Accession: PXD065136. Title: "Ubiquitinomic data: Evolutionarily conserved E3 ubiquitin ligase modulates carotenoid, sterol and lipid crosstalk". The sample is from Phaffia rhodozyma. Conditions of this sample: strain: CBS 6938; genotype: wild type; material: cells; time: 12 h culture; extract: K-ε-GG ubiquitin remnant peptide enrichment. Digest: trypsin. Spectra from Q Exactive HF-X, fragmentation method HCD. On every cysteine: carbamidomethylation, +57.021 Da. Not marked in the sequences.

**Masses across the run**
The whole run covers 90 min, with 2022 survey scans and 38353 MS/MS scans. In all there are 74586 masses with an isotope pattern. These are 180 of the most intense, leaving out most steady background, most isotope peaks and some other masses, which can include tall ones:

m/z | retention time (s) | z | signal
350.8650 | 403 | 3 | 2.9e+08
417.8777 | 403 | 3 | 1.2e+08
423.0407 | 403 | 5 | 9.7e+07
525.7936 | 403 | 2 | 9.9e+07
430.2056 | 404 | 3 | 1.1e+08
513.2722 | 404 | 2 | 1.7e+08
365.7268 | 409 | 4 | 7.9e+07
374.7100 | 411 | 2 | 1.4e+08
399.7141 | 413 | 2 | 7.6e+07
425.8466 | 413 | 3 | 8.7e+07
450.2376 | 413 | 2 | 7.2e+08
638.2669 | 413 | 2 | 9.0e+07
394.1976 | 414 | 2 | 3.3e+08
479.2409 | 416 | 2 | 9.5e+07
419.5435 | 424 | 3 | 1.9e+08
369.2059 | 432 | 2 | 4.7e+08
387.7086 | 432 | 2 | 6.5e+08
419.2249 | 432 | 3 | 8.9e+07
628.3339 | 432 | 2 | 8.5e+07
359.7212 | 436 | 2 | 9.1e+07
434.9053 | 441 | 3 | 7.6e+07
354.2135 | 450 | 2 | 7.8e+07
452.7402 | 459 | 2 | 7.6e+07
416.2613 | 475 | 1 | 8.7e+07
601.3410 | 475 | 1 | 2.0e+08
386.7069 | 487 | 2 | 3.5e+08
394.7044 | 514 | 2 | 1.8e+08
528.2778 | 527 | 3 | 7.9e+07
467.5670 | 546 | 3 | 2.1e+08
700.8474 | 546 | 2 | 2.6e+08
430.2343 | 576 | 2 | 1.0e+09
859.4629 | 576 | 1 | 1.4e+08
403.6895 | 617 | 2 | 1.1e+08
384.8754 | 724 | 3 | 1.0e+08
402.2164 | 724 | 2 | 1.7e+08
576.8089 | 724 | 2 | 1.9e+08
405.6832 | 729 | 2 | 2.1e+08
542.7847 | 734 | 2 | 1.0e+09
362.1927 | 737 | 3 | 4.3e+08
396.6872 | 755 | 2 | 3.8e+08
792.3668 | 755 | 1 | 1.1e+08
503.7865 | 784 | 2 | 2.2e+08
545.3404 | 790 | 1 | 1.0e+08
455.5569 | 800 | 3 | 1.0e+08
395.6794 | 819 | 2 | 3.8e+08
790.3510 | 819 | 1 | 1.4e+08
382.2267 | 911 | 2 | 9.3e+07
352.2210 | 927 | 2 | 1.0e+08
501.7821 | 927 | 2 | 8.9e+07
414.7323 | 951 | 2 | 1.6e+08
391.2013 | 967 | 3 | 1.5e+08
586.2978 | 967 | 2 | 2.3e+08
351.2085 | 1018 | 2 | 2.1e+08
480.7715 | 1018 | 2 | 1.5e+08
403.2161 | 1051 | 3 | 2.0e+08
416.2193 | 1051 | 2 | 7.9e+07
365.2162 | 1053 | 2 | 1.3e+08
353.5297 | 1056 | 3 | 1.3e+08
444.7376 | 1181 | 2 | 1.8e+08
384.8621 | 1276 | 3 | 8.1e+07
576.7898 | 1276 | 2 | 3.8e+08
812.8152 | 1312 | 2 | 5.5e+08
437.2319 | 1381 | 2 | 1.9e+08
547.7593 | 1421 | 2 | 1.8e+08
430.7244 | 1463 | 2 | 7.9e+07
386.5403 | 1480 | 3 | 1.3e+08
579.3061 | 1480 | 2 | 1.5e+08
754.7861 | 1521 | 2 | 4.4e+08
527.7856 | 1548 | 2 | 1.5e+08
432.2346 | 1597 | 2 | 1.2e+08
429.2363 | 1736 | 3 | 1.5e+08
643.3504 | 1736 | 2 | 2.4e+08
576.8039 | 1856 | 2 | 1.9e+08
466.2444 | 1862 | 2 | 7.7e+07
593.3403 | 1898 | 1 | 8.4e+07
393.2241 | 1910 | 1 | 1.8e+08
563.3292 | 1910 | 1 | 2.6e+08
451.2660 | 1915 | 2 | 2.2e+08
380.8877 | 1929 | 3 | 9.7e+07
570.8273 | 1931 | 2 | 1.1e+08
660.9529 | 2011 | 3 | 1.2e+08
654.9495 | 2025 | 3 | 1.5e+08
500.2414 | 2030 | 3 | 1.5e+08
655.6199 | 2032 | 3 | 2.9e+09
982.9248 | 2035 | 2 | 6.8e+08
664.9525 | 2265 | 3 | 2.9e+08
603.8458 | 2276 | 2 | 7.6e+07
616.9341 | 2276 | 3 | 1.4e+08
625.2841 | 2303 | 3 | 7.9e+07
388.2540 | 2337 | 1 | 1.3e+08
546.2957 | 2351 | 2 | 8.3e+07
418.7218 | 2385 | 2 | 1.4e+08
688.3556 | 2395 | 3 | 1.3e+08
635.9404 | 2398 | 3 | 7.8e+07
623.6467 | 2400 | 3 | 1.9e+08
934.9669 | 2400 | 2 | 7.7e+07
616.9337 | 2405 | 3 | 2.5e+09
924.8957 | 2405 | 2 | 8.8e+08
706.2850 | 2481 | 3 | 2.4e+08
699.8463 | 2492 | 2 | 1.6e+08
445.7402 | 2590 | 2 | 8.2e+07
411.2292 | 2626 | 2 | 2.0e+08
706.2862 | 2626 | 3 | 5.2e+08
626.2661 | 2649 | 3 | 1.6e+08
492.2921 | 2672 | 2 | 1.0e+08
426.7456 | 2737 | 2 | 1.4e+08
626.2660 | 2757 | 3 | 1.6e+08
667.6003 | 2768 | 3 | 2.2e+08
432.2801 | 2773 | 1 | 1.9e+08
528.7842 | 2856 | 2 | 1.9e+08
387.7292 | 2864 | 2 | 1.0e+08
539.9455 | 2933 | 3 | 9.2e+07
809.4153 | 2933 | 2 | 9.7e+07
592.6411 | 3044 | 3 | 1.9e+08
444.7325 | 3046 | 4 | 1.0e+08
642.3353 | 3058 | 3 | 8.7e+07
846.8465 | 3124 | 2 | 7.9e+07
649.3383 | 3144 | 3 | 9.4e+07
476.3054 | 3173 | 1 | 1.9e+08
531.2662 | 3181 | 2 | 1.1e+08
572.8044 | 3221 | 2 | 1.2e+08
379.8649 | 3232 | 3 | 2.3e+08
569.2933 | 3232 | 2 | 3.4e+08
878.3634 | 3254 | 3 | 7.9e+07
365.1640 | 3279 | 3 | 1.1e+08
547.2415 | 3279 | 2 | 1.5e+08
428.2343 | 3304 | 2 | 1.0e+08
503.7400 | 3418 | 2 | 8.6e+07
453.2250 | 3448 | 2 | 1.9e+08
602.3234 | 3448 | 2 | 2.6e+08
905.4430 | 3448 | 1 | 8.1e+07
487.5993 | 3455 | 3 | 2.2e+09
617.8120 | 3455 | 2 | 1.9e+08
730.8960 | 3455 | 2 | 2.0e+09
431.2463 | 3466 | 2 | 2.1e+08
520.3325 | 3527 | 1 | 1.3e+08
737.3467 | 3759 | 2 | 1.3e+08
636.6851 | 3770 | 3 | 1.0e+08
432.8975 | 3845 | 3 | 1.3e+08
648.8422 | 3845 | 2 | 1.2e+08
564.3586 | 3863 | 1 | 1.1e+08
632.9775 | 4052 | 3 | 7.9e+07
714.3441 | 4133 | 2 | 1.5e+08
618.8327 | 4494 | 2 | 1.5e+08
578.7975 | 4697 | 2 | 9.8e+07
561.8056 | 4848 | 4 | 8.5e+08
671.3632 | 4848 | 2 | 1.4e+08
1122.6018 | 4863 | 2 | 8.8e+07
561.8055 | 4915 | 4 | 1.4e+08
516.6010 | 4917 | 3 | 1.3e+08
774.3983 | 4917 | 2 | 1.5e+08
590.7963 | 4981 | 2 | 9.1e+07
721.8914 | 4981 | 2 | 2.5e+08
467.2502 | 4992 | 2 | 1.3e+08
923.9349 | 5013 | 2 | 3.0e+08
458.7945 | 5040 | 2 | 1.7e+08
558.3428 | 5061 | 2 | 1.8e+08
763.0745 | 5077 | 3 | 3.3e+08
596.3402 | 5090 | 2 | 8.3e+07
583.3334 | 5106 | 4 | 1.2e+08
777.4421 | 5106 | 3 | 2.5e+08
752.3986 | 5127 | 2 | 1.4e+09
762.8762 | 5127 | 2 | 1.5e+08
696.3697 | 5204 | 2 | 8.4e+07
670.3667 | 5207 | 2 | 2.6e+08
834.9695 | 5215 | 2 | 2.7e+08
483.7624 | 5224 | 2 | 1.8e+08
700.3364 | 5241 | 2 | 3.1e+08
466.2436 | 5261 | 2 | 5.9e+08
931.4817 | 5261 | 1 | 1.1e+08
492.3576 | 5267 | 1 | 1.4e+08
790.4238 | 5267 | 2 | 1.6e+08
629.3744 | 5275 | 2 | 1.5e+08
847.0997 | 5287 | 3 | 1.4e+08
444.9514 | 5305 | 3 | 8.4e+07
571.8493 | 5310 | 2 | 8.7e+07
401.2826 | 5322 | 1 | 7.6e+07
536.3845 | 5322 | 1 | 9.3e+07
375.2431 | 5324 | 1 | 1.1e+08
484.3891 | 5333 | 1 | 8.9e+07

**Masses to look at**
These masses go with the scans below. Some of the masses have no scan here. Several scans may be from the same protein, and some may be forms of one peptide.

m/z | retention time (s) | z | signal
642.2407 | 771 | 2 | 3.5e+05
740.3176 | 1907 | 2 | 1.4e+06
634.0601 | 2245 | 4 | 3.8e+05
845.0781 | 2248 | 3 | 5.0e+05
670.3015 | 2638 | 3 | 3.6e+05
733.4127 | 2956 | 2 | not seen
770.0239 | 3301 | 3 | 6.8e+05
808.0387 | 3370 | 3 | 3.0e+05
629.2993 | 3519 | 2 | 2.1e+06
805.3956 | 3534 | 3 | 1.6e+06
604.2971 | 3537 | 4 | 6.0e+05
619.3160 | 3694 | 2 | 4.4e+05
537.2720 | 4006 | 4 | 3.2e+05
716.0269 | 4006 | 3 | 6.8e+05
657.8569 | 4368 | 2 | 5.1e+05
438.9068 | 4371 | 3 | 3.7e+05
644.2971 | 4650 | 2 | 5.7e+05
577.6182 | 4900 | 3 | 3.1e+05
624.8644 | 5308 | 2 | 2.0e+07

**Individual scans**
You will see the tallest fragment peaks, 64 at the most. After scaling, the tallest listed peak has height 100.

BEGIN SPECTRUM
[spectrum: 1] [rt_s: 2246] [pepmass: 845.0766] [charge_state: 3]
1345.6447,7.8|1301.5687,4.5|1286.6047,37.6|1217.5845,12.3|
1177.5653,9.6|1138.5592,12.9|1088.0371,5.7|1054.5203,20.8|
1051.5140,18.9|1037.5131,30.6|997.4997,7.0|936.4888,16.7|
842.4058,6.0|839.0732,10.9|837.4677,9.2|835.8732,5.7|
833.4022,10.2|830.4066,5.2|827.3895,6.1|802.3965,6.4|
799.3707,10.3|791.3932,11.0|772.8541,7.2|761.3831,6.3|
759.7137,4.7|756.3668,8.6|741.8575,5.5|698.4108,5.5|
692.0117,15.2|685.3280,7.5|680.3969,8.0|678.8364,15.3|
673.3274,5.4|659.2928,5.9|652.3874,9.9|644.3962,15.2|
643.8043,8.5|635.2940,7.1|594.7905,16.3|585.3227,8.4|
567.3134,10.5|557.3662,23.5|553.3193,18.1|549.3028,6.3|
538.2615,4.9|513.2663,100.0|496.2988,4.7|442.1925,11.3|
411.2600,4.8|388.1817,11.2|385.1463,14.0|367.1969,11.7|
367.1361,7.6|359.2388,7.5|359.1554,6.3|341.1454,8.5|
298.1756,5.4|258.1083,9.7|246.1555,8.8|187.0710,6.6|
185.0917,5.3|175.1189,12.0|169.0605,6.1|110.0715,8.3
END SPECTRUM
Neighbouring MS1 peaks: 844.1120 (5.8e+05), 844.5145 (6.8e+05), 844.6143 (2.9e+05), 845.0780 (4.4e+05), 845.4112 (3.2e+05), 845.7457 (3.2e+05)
Top hit: (ac)-SGATTPHRPTEPAHDGQQALYTR
Estimated confidence: fairly high, 90%
Source protein: Phosphotransferase (A0A0F7SS58, Phaffia rhodozyma)
Fragment matches: y18^2 (1037.51) | y9 (1051.51) | y8 (936.49) | y10^2 (594.79) | y12^2 (678.84) | y20^2 (1138.56) | y1 (175.12) | b5-H2O (442.19) | prec-H2O^3 (839.07) | b15^2 (799.37) | b3 (258.11) | b11 (1177.57) | b4-H2O (341.15) | imm(H) (110.07) | b13 (1345.64) | b2 (187.07) | b4 (359.16) | b2-H2O (169.06) | y15^2 (842.41) | y19^2 (1088.04) | b14^2 (741.86) | b13^2 (673.33)

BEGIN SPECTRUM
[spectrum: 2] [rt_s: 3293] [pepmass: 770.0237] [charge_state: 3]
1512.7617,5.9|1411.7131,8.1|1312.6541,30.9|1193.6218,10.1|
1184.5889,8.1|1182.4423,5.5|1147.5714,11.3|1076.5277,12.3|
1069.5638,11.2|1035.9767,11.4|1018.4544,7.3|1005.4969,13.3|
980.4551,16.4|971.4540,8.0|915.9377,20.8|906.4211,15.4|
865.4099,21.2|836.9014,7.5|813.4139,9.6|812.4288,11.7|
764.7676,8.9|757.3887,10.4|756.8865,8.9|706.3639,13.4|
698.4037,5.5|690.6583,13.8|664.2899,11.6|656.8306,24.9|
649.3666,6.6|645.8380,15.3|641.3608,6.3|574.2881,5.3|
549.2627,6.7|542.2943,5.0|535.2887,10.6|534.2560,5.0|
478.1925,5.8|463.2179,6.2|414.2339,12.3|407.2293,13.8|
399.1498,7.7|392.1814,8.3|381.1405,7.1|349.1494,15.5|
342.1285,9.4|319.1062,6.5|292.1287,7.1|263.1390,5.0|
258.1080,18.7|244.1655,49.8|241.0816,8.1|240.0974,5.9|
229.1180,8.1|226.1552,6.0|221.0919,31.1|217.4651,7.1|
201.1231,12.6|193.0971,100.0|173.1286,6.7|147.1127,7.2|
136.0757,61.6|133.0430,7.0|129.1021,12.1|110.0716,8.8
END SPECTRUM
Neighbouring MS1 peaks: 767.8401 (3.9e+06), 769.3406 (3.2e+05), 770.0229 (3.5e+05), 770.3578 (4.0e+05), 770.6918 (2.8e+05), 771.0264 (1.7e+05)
Top hit: GYQETGCTVGADGSLYNKYPK
Estimated confidence: high, 99%
Source protein: Phosphotransferase (A0A0F7SS58, Phaffia rhodozyma)
Fragment matches: a2 (193.10) | imm(Y) (136.08) | y2 (244.17) | b2 (221.09) | y12 (1312.65) | y12^2 (656.83) | y16^2 (865.41) | y17^2 (915.94) | int. QE (258.11) | y18^2 (980.46) | b3 (349.15) | y3 (407.23) | y13^2 (706.36) | int. TV (201.12) | y1-H2O (129.10) | y6 (812.43) | y19-NH3^2 (1035.98) | y9 (1069.56) | y9^2 (535.29) | y14^2 isotope (757.39) | y14^2 (756.89) | y13 (1411.71) | y10 (1184.59) | y18-H2O^2 (971.45) | y15^2 (836.90) | y1 (147.11) | int. YQ (292.13) | imm(C(cam)) (133.04) | int. TV-CO (173.13) | y5 (649.37) | int. TGC (319.11) | y2-H2O (226.16) | int. QE-H2O (240.10) | y14 (1512.76) | b4 (478.19)

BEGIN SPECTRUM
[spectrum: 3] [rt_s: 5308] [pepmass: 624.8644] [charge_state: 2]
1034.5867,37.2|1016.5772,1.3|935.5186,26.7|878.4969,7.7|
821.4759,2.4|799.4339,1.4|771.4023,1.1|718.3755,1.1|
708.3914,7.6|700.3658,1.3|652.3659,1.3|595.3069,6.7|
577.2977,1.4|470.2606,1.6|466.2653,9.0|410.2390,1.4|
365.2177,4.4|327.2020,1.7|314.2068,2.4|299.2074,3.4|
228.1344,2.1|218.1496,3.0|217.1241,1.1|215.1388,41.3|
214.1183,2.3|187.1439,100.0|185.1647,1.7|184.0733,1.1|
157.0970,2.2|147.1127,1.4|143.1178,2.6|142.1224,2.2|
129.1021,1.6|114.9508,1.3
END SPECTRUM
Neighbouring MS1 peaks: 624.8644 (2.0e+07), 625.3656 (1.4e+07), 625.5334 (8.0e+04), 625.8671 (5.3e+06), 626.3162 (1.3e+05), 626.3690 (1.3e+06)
Top hit: TIVGGLLETFAK
Estimated confidence: high, 99%
Source protein: Phosphotransferase (A0A0F7SS58, Phaffia rhodozyma)
Fragment matches: a2 (187.14) | b2 (215.14) | y10 (1034.59) | y9 (935.52) | y4 (466.27) | y8 (878.50) | y6 (708.39) | y5 (595.31) | y3 (365.22) | y2 (218.15) | y7 (821.48) | b3 (314.21) | int. VGG (214.12) | int. VG (157.10) | int. GGL (228.13) | int. IVGG (327.20) | y1-H2O (129.10) | b5-H2O (410.24) | y5-H2O (577.30) | y1 (147.11) | y10-H2O (1016.58)

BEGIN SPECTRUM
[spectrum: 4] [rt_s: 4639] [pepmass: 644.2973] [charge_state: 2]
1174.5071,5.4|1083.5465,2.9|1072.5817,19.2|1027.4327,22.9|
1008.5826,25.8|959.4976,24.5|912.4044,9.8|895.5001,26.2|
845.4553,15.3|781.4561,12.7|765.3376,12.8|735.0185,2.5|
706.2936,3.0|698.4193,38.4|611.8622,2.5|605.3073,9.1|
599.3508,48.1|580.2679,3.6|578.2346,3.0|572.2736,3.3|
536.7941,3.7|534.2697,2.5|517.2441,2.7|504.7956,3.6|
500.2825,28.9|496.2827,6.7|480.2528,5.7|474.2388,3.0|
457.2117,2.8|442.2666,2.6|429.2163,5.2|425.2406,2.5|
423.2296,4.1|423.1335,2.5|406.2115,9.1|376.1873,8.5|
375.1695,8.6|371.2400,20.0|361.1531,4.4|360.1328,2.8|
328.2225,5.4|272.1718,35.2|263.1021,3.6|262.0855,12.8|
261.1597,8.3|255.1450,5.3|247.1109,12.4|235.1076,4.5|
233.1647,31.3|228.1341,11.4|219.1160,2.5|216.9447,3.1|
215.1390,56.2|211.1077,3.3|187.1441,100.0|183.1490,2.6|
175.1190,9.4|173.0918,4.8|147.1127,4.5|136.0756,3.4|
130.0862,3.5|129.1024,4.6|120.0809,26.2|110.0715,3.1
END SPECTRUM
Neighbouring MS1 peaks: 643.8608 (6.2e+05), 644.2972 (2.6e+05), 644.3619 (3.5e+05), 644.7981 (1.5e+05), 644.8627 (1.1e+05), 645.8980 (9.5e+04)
Top hit: LFDFCAQCVK
Estimated confidence: high, 99%
Source protein: Phosphotransferase (A0A0F7SS58, Phaffia rhodozyma)
Fragment matches: a2 (233.16) | imm(F) (120.08) | y8 (1027.43) | y6 (765.34) | y7 (912.40) | y3 (406.21) | y5 (605.31) | b3 (376.19) | b2 (261.16) | y9 (1174.51) | y1-H2O (129.10) | y1 (147.11) | y1-NH3 (130.09) | int. CAQ (360.13) | y4-NH3 (517.24) | y4 (534.27) | int. DFC (423.13)
Looks chimeric with: TILNM(ox)VVEVPR [z=2] - y1 (175.12) | b2 (215.14) | y2 (272.17) | b3 (328.22) | y3 (371.24) | b4 (442.27) | y4 (500.28) | y5 (599.35) | y6 (698.42) | y7 (845.46) | y8 (959.50) | y9 (1072.58)

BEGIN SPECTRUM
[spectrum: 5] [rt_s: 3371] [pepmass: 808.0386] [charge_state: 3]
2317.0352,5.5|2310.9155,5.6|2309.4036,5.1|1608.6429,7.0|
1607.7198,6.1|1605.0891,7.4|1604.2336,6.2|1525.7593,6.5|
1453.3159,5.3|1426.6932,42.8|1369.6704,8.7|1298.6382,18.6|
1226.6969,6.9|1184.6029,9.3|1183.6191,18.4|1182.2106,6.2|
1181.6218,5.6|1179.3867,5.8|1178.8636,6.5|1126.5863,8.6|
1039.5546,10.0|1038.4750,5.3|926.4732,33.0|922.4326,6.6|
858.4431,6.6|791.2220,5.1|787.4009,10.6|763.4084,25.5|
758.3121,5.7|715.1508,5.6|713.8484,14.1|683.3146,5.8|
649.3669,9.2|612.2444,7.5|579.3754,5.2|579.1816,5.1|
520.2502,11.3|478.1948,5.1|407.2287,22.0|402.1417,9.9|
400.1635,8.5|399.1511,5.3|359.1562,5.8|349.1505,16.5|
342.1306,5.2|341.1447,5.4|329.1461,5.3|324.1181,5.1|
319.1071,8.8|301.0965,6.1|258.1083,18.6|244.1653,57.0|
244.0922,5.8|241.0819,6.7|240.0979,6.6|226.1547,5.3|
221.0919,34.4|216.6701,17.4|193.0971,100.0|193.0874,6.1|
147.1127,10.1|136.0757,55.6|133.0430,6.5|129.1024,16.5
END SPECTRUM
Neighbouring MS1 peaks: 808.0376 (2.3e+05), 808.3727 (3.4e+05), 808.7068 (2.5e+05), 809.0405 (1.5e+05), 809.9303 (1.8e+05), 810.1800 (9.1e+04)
Against scan 2, this peptide measures about 114.04 Da heavier. Shared peaks include that scan's b2, b3, b4, y1, y2 and y3. Shifted by that mass: scan 2's y5 to 763.41, y6 to 926.47, y9 to 1183.62, y10 to 1298.64, y12 to 1426.69.
Top hit: GYQETGCTVGADGSLYNK(gg)YPK
Estimated confidence: high, 99%
Source protein: Phosphotransferase (A0A0F7SS58, Phaffia rhodozyma)
Fragment matches: a2 (193.10) | y2 (244.17) | imm(Y) (136.08) | y12 (1426.69) | b2 (221.09) | y6 (926.47) | y5 (763.41) | y3 (407.23) | int. QE (258.11) | y10 (1298.64) | y9 (1183.62) | b3 (349.15) | y1-H2O (129.10) | y12^2 (713.85) | int. YNK(gg) (520.25) | y1 (147.11) | y7 (1039.55) | y4 (649.37) | int. TGC (319.11) | y11 (1369.67) | y8 (1126.59) | y16^2 (922.43) | int. QE-H2O (240.10) | y13 (1525.76) | imm(C(cam)) (133.04) | int. TGC-H2O (301.10) | int. GAD (244.09) | int. YNK(gg)Y (683.31) | int. QET (359.16) | int. QET-H2O (341.14) | y2-H2O (226.15) | b4 (478.19)

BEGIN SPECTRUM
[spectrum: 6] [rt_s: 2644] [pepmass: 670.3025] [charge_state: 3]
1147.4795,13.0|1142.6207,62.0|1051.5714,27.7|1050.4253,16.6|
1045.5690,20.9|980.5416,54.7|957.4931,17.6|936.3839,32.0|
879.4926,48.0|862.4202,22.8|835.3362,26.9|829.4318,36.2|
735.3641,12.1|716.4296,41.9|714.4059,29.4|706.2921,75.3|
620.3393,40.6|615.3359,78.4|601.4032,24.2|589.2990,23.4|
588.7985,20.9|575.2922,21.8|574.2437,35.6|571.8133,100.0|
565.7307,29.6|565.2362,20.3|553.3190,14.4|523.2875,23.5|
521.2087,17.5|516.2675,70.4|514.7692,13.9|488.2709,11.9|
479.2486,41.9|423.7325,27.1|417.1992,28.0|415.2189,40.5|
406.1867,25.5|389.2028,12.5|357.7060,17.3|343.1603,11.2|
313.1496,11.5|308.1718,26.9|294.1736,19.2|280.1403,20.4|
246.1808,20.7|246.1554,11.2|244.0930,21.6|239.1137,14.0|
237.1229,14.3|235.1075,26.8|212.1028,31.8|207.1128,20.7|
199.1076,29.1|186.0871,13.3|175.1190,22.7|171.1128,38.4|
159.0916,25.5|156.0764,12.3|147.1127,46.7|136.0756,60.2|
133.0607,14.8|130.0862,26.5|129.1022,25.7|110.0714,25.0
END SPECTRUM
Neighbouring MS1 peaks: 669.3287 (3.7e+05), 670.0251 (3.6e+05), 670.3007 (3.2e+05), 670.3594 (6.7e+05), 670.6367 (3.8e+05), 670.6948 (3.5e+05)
Top hit: WTK(gg)GFGAPNTEGQDCAR
Estimated confidence: high, 99%
Source protein: Phosphotransferase (A0A0F7SS58, Phaffia rhodozyma)
Fragment matches: y6 (706.29) | y10^2 (574.24) | y8 (936.38) | y10-NH3^2 (565.73) | y7 (835.34) | imm(W) (159.09) | y3 (406.19) | b7 (862.42) | y1 (175.12) | y10-H2O^2 (565.24) | y4 (521.21) | y9 (1050.43) | y10 (1147.48) | int. PNT (313.15) | y2 (246.16)

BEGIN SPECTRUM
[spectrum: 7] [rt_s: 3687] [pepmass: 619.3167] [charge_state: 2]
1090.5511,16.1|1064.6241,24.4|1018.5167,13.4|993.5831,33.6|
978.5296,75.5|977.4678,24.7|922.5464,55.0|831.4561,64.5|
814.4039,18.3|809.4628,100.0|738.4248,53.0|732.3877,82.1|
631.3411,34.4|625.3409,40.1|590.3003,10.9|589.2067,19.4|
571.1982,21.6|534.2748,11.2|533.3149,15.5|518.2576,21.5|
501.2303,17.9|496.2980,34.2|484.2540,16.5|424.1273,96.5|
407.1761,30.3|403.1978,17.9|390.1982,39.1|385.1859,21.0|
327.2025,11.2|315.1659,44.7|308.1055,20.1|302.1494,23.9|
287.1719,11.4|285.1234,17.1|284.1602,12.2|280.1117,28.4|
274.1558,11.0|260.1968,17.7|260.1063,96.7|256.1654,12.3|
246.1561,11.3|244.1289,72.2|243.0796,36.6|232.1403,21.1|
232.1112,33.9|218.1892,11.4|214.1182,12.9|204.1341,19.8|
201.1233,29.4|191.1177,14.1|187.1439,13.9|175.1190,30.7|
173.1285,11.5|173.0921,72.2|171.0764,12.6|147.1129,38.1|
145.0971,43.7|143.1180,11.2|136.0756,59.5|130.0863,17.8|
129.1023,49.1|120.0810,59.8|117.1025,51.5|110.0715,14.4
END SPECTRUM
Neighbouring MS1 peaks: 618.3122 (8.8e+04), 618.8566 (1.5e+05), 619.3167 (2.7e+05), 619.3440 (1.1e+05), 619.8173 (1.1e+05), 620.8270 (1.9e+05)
Top hit: VCFVTLQGEGK
Estimated confidence: high, 99%
Source protein: Phosphotransferase (A0A0F7SS58, Phaffia rhodozyma)
Fragment matches: b2 (260.11) | y7 (732.39) | y9 (978.53) | y8 (831.46) | imm(F) (120.08) | y1-H2O (129.10) | y3-H2O (315.17) | y4 (390.20) | y1 (147.11) | y6 (631.34) | a2 (232.11) | b3 (407.18) | y5 (518.26) | y2 (204.13) | y5-NH3 (501.23) | y1-NH3 (130.09)
Looks chimeric with: TAAALALEHIAR [z=2] - b2 (173.09) | y1 (175.12) | b3 (244.13) | y2 (246.16) | y4 (496.30) | y5 (625.34) | y6 (738.42) | y7 (809.46) | y8 (922.55) | y9 (993.58) | y10 (1064.62)

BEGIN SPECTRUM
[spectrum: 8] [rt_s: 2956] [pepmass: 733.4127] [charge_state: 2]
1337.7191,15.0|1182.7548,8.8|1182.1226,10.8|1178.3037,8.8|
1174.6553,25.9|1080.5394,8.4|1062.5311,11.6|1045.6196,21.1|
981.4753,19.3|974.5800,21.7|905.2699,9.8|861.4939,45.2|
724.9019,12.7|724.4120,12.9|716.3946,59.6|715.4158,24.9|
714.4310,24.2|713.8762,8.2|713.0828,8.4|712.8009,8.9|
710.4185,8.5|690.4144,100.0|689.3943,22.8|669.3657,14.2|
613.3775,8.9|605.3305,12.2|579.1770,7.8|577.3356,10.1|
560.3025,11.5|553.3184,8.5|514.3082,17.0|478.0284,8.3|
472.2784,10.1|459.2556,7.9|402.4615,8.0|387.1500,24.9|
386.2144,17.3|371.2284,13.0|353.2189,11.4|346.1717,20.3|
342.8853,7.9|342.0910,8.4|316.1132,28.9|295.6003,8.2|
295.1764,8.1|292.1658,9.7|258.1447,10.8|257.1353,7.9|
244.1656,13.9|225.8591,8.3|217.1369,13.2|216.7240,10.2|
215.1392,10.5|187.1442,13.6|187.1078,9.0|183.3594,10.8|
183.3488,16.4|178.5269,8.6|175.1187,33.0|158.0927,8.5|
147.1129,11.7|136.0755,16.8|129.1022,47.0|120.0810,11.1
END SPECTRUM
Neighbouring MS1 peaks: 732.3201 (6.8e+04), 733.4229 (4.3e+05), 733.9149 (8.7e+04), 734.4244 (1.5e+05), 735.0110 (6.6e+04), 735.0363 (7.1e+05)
Top hit: KYEALFTVKPNR
Estimated confidence: high, 99%
Source protein: Phosphotransferase (A0A0F7SS58, Phaffia rhodozyma)
Fragment matches: y7 (861.49) | y1 (175.12) | y10 (1174.66) | y6 (714.43) | y8 (974.58) | y9 (1045.62) | y3 (386.21) | y4 (514.31) | imm(Y) (136.08) | y11 (1337.72) | y11^2 (669.37) | prec-H2O^2 (724.41) | prec-NH3^2 (724.90) | b5 (605.33) | imm(F) (120.08) | a5 (577.34) | b2 (292.17) | y5 (613.38) | y1-NH3 (158.09)

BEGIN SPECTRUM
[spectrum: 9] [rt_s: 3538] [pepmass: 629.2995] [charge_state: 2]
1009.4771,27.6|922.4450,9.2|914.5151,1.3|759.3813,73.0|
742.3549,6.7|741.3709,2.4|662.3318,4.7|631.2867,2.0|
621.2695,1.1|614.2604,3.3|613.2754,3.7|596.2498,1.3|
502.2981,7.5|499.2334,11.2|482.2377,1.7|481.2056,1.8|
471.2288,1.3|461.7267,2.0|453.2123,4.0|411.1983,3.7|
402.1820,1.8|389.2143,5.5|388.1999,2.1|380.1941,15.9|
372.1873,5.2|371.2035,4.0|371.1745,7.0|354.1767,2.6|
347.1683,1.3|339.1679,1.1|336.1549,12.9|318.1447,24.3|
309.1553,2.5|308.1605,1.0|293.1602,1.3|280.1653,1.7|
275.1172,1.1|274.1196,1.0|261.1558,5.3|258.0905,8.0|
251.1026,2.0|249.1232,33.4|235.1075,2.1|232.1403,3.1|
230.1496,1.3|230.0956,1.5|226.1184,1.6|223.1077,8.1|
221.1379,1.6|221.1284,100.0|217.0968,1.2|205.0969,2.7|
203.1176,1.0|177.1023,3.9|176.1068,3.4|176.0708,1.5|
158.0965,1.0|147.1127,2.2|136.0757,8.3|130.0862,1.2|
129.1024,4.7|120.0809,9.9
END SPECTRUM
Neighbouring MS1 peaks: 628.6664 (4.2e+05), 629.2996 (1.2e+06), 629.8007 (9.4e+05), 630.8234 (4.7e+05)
Top hit: TFSYPCLQNK
Estimated confidence: high, 99%
Source protein: Phosphotransferase (A0A0F7SS58, Phaffia rhodozyma)
Fragment matches: a2 (221.13) | y6 (759.38) | b2 (249.12) | y8 (1009.48) | b3-H2O (318.14) | y6^2 (380.19) | b3 (336.15) | int. PCLQ (499.23) | imm(F) (120.08) | y7 (922.45) | imm(Y) (136.08) | int. SY-CO (223.11) | int. PC (258.09) | y4 (502.30) | int. PCL (371.17) | y6-NH3 (742.35) | y3 (389.21) | y2 (261.16) | y3-NH3 (372.19) | y1-H2O (129.10) | y5 (662.33) | y7-NH3^2 (453.21) | y3-H2O (371.20) | int. PCLQN (613.28) | y1 (147.11) | int. FS (235.11) | int. SY (251.10) | y7^2 (461.73) | b4-H2O (481.21) | int. CLQ (402.18) | int. PC-CO (230.10) | int. FS-H2O (217.10) | y1-NH3 (130.09) | a3 (308.16) | int. CL (274.12)

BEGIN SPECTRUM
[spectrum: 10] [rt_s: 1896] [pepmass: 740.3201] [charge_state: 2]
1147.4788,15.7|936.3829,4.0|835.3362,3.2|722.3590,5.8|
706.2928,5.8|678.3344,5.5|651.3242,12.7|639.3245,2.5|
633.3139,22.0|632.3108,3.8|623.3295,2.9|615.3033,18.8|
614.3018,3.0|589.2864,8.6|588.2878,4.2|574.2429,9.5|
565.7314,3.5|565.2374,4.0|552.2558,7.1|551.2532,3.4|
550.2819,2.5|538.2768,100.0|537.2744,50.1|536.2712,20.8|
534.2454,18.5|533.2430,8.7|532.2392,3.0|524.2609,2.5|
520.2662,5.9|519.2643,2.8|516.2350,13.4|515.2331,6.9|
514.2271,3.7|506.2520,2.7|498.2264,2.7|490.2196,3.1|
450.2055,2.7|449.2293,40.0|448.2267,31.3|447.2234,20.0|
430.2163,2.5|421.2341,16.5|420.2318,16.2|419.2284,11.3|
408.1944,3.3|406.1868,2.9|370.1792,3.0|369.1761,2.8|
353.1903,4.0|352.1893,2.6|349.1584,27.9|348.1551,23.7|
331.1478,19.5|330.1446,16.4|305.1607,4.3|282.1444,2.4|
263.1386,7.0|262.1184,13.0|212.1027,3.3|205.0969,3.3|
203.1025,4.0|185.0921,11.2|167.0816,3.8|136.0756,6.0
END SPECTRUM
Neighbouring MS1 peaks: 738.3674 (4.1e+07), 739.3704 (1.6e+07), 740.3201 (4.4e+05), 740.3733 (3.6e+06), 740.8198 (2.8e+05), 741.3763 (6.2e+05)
Compared with scan 6, the neutral mass is about 529.26 Da lighter. The peaks in common include that scan's y3, y6, y7, y8, y10 and y10^2.
Top hit: GFGAPNTEGQDCAR
Estimated confidence: fairly high, 90%
Source protein: Phosphotransferase (A0A0F7SS58, Phaffia rhodozyma)
Fragment matches: y10 (1147.48) | b3 (262.12) | y10^2 (574.24) | y6 (706.29) | y10-H2O^2 (565.24) | y8 (936.38) | y10-NH3^2 (565.73) | b2 (205.10) | y7 (835.34) | y3 (406.19)

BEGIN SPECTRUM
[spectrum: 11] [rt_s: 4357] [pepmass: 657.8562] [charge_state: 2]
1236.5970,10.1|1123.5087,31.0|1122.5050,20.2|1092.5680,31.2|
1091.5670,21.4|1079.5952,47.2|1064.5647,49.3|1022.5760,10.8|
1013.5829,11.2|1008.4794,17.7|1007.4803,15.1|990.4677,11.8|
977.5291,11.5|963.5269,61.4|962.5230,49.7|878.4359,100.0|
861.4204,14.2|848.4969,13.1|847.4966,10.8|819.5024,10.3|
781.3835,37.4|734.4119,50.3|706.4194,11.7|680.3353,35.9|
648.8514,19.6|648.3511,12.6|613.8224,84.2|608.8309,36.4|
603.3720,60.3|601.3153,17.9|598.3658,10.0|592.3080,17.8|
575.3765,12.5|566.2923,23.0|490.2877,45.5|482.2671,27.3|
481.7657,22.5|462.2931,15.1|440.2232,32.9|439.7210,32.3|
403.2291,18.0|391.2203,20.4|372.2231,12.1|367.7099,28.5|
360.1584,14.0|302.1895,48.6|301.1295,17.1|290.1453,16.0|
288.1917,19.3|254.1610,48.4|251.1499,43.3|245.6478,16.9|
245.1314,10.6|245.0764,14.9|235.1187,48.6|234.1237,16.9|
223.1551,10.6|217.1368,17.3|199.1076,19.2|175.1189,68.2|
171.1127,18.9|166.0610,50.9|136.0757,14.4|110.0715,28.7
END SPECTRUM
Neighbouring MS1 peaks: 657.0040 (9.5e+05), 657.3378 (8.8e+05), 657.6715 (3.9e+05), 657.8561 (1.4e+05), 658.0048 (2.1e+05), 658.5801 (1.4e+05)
Top hit: IHSALVDVFGEK
Estimated confidence: fairly high, 90%
Source protein: Phosphotransferase (A0A0F7SS58, Phaffia rhodozyma)
Fragment matches: b6-H2O (603.37) | y10 (1064.56) | b6-H2O^2 (302.19) | b2 (251.15) | imm(H) (110.07) | prec-H2O^2 (648.85) | y11^2 (601.32) | y11-H2O^2 (592.31) | y9 (977.53) | a2 (223.16)
Looks chimeric with: RPHVIMLDEPTNYLDR [z=3] - y1 (175.12) | b2 (254.16) | y2 (290.15) | b3 (391.22) | y3 (403.23) | b4 (490.29) | y4 (566.29) | y5 (680.34) | b6 (734.41) | y6 (781.38) | b7 (847.50) | y7 (878.44) | b8 (962.52) | y8 (1007.48) | b9 (1091.57) | y9 (1122.51)

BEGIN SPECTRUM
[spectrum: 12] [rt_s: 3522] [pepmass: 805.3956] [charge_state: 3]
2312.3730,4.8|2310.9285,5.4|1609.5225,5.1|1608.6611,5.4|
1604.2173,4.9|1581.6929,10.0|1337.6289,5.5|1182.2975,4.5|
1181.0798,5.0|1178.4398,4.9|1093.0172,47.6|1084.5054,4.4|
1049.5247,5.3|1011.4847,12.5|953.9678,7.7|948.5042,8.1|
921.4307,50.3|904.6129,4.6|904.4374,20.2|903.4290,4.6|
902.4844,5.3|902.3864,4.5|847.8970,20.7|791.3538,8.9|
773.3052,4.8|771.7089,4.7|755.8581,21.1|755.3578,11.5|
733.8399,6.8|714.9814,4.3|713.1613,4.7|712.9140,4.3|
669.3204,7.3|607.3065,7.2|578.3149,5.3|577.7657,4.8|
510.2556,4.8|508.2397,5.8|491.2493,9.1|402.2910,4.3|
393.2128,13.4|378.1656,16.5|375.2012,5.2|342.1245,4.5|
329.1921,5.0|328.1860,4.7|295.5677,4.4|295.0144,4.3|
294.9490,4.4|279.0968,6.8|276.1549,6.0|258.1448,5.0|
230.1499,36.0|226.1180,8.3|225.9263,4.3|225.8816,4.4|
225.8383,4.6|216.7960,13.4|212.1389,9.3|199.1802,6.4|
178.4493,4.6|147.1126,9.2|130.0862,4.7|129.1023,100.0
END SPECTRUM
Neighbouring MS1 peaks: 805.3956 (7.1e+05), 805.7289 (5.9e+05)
Top hit: TKYDVIIDESSNKPGEQSFEK
Estimated confidence: high, 99%
Source protein: Phosphotransferase (A0A0F7SS58, Phaffia rhodozyma)
Fragment matches: y1-H2O (129.10) | y8 (921.43) | y19^2 (1093.02) | b2 (230.15) | y15^2 (847.90) | y16^2 (904.44) | int. YDV (378.17) | b3 (393.21) | y18^2 (1011.48) | y14 (1581.69) | b2-H2O (212.14) | y1 (147.11) | int. YDVI (491.25) | y14^2 (791.35) | b8 (948.50) | y17^2 (953.97) | y12^2 (669.32) | b5 (607.31) | y13^2 (733.84) | int. YD (279.10) | y2 (276.15) | b4 (508.24) | y12 (1337.63) | y9 (1049.52) | b3-H2O (375.20) | y2-H2O (258.14) | y4 (510.26) | y1-NH3 (130.09) | y20^3 (771.71) | int. DVI (328.19) | y19-NH3^2 (1084.51)

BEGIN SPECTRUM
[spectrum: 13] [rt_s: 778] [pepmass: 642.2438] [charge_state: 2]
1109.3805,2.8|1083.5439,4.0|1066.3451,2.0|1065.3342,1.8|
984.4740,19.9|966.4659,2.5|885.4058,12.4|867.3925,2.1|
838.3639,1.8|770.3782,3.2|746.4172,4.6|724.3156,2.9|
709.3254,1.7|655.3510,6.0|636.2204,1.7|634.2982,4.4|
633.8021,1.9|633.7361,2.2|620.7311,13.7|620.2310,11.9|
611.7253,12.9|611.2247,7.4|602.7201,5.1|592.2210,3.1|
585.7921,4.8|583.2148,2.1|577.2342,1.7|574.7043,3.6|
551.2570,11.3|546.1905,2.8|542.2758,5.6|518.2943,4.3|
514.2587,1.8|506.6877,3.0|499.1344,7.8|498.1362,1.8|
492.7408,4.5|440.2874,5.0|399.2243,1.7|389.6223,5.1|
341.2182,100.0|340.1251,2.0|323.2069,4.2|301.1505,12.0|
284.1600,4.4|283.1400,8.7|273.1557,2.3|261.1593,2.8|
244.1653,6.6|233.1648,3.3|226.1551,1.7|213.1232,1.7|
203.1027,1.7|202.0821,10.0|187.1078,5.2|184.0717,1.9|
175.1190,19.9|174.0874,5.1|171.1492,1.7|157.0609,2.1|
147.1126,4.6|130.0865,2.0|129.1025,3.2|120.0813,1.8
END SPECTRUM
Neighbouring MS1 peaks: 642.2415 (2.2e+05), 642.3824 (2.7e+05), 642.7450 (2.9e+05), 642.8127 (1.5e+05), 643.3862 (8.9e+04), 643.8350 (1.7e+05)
Top hit: unidentified

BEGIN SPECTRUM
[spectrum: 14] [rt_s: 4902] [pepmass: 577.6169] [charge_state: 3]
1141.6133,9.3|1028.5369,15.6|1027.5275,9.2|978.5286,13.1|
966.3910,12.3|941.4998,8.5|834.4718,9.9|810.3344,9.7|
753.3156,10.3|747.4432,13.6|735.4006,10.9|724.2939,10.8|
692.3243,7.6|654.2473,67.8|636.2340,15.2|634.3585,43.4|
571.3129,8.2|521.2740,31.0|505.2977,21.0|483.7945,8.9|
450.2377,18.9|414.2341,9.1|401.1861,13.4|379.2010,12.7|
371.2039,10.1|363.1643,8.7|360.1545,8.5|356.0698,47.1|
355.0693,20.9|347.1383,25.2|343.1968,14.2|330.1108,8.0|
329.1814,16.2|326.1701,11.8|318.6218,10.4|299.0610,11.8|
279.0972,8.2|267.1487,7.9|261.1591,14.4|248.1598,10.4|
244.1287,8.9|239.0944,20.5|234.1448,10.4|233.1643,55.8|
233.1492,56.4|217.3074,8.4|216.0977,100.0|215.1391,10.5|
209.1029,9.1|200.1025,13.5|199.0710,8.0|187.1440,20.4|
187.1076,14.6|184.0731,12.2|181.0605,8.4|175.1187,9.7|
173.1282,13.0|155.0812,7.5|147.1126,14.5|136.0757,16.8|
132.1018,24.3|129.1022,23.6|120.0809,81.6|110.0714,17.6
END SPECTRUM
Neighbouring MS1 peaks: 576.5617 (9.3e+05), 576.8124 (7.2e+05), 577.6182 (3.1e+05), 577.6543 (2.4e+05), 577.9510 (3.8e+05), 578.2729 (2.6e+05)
Top hit: HAEDGSGVGSSIIAAMTK
Estimated confidence: high, 99%
Source protein: Phosphotransferase (A0A0F7SS58, Phaffia rhodozyma)
Fragment matches: b7 (654.25) | y6 (634.36) | y5 (521.27) | y1-H2O (129.10) | y4 (450.24) | imm(H) (110.07) | b7-H2O (636.23) | y1 (147.11) | y7 (747.44) | y10 (978.53) | y3 (379.20) | b11-H2O (966.39) | y2 (248.16) | b7-H2O^2 (318.62) | b8 (753.32) | y8 (834.47) | b9 (810.33) | b2 (209.10) | int. SGV (244.13)

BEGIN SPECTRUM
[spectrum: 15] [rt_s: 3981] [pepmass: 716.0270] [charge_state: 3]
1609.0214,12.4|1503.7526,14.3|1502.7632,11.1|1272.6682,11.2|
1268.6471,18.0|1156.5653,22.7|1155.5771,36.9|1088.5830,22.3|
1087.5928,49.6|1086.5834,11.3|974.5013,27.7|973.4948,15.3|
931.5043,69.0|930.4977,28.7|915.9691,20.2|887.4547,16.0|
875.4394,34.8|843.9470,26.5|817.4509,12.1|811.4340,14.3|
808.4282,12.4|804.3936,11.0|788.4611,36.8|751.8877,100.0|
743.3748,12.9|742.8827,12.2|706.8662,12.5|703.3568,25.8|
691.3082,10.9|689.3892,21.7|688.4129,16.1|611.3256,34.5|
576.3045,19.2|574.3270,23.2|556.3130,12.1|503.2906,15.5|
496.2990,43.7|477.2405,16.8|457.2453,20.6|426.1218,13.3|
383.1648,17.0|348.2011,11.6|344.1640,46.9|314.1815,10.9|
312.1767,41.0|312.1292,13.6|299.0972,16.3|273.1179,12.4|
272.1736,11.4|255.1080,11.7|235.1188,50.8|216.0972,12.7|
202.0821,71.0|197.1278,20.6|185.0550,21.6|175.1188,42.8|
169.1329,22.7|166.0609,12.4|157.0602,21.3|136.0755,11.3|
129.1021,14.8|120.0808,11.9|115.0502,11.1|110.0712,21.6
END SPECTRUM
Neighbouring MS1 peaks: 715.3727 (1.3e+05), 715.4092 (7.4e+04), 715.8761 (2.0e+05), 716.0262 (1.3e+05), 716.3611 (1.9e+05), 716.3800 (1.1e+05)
Top hit: SNNGSALPHLSQESIDAHLR
Estimated confidence: high, 98%
Source protein: Phosphotransferase (A0A0F7SS58, Phaffia rhodozyma)
Fragment matches: y13^2 (751.89) | b2 (202.08) | y4 (496.30) | y1 (175.12) | y10 (1155.58) | y5 (611.33) | y15^2 (843.95) | y12^2 (703.36) | imm(H) (110.07) | b2-NH3 (185.06) | y17^2 (915.97) | y11 (1268.65) | b3-NH3 (299.10) | y16^2 (887.45) | b10-H2O (973.49) | y7 (811.43) | y13-NH3^2 (743.37) | int. GSA (216.10) | y14^2 (808.43) | y13-H2O^2 (742.88) | int. LPH (348.20) | y13 (1502.76)

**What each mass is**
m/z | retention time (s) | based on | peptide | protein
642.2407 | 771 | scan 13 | unassigned | -
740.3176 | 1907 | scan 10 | GFGAPNTEGQDCAR | Phosphotransferase (A0A0F7SS58)
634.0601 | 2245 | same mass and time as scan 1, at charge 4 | (ac)-SGATTPHRPTEPAHDGQQALYTR | Phosphotransferase (A0A0F7SS58)
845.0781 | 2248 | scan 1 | (ac)-SGATTPHRPTEPAHDGQQALYTR | Phosphotransferase (A0A0F7SS58)
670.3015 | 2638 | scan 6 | WTK(gg)GFGAPNTEGQDCAR | Phosphotransferase (A0A0F7SS58)
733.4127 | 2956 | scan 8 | KYEALFTVKPNR | Phosphotransferase (A0A0F7SS58)
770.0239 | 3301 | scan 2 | GYQETGCTVGADGSLYNKYPK | Phosphotransferase (A0A0F7SS58)
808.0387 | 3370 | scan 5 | GYQETGCTVGADGSLYNK(gg)YPK | Phosphotransferase (A0A0F7SS58)
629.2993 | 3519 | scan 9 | TFSYPCLQNK | Phosphotransferase (A0A0F7SS58)
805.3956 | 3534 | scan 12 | TKYDVIIDESSNKPGEQSFEK | Phosphotransferase (A0A0F7SS58)
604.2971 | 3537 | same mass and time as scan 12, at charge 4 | TKYDVIIDESSNKPGEQSFEK | Phosphotransferase (A0A0F7SS58)
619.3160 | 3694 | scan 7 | VCFVTLQGEGK | Phosphotransferase (A0A0F7SS58)
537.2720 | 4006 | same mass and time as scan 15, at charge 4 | SNNGSALPHLSQESIDAHLR | Phosphotransferase (A0A0F7SS58)
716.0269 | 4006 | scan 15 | SNNGSALPHLSQESIDAHLR | Phosphotransferase (A0A0F7SS58)
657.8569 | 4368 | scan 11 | IHSALVDVFGEK | Phosphotransferase (A0A0F7SS58)
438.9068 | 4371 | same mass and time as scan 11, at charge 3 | IHSALVDVFGEK | Phosphotransferase (A0A0F7SS58)
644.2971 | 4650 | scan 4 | LFDFCAQCVK | Phosphotransferase (A0A0F7SS58)
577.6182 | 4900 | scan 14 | HAEDGSGVGSSIIAAMTK | Phosphotransferase (A0A0F7SS58)
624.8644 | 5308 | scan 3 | TIVGGLLETFAK | Phosphotransferase (A0A0F7SS58)

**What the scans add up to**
- Scans 1, 2, 3, 4, 5, 6, 7, 8, 9, 10, 11, 12, 14 and 15: 13 peptides of Phosphotransferase (A0A0F7SS58, Phaffia rhodozyma). These scans cover residues 2-56, 59-70, 110-120, 142-151, 173-182, 191-207, 298-318, 423-443, 448-459 and 467-484 of its 495 residues.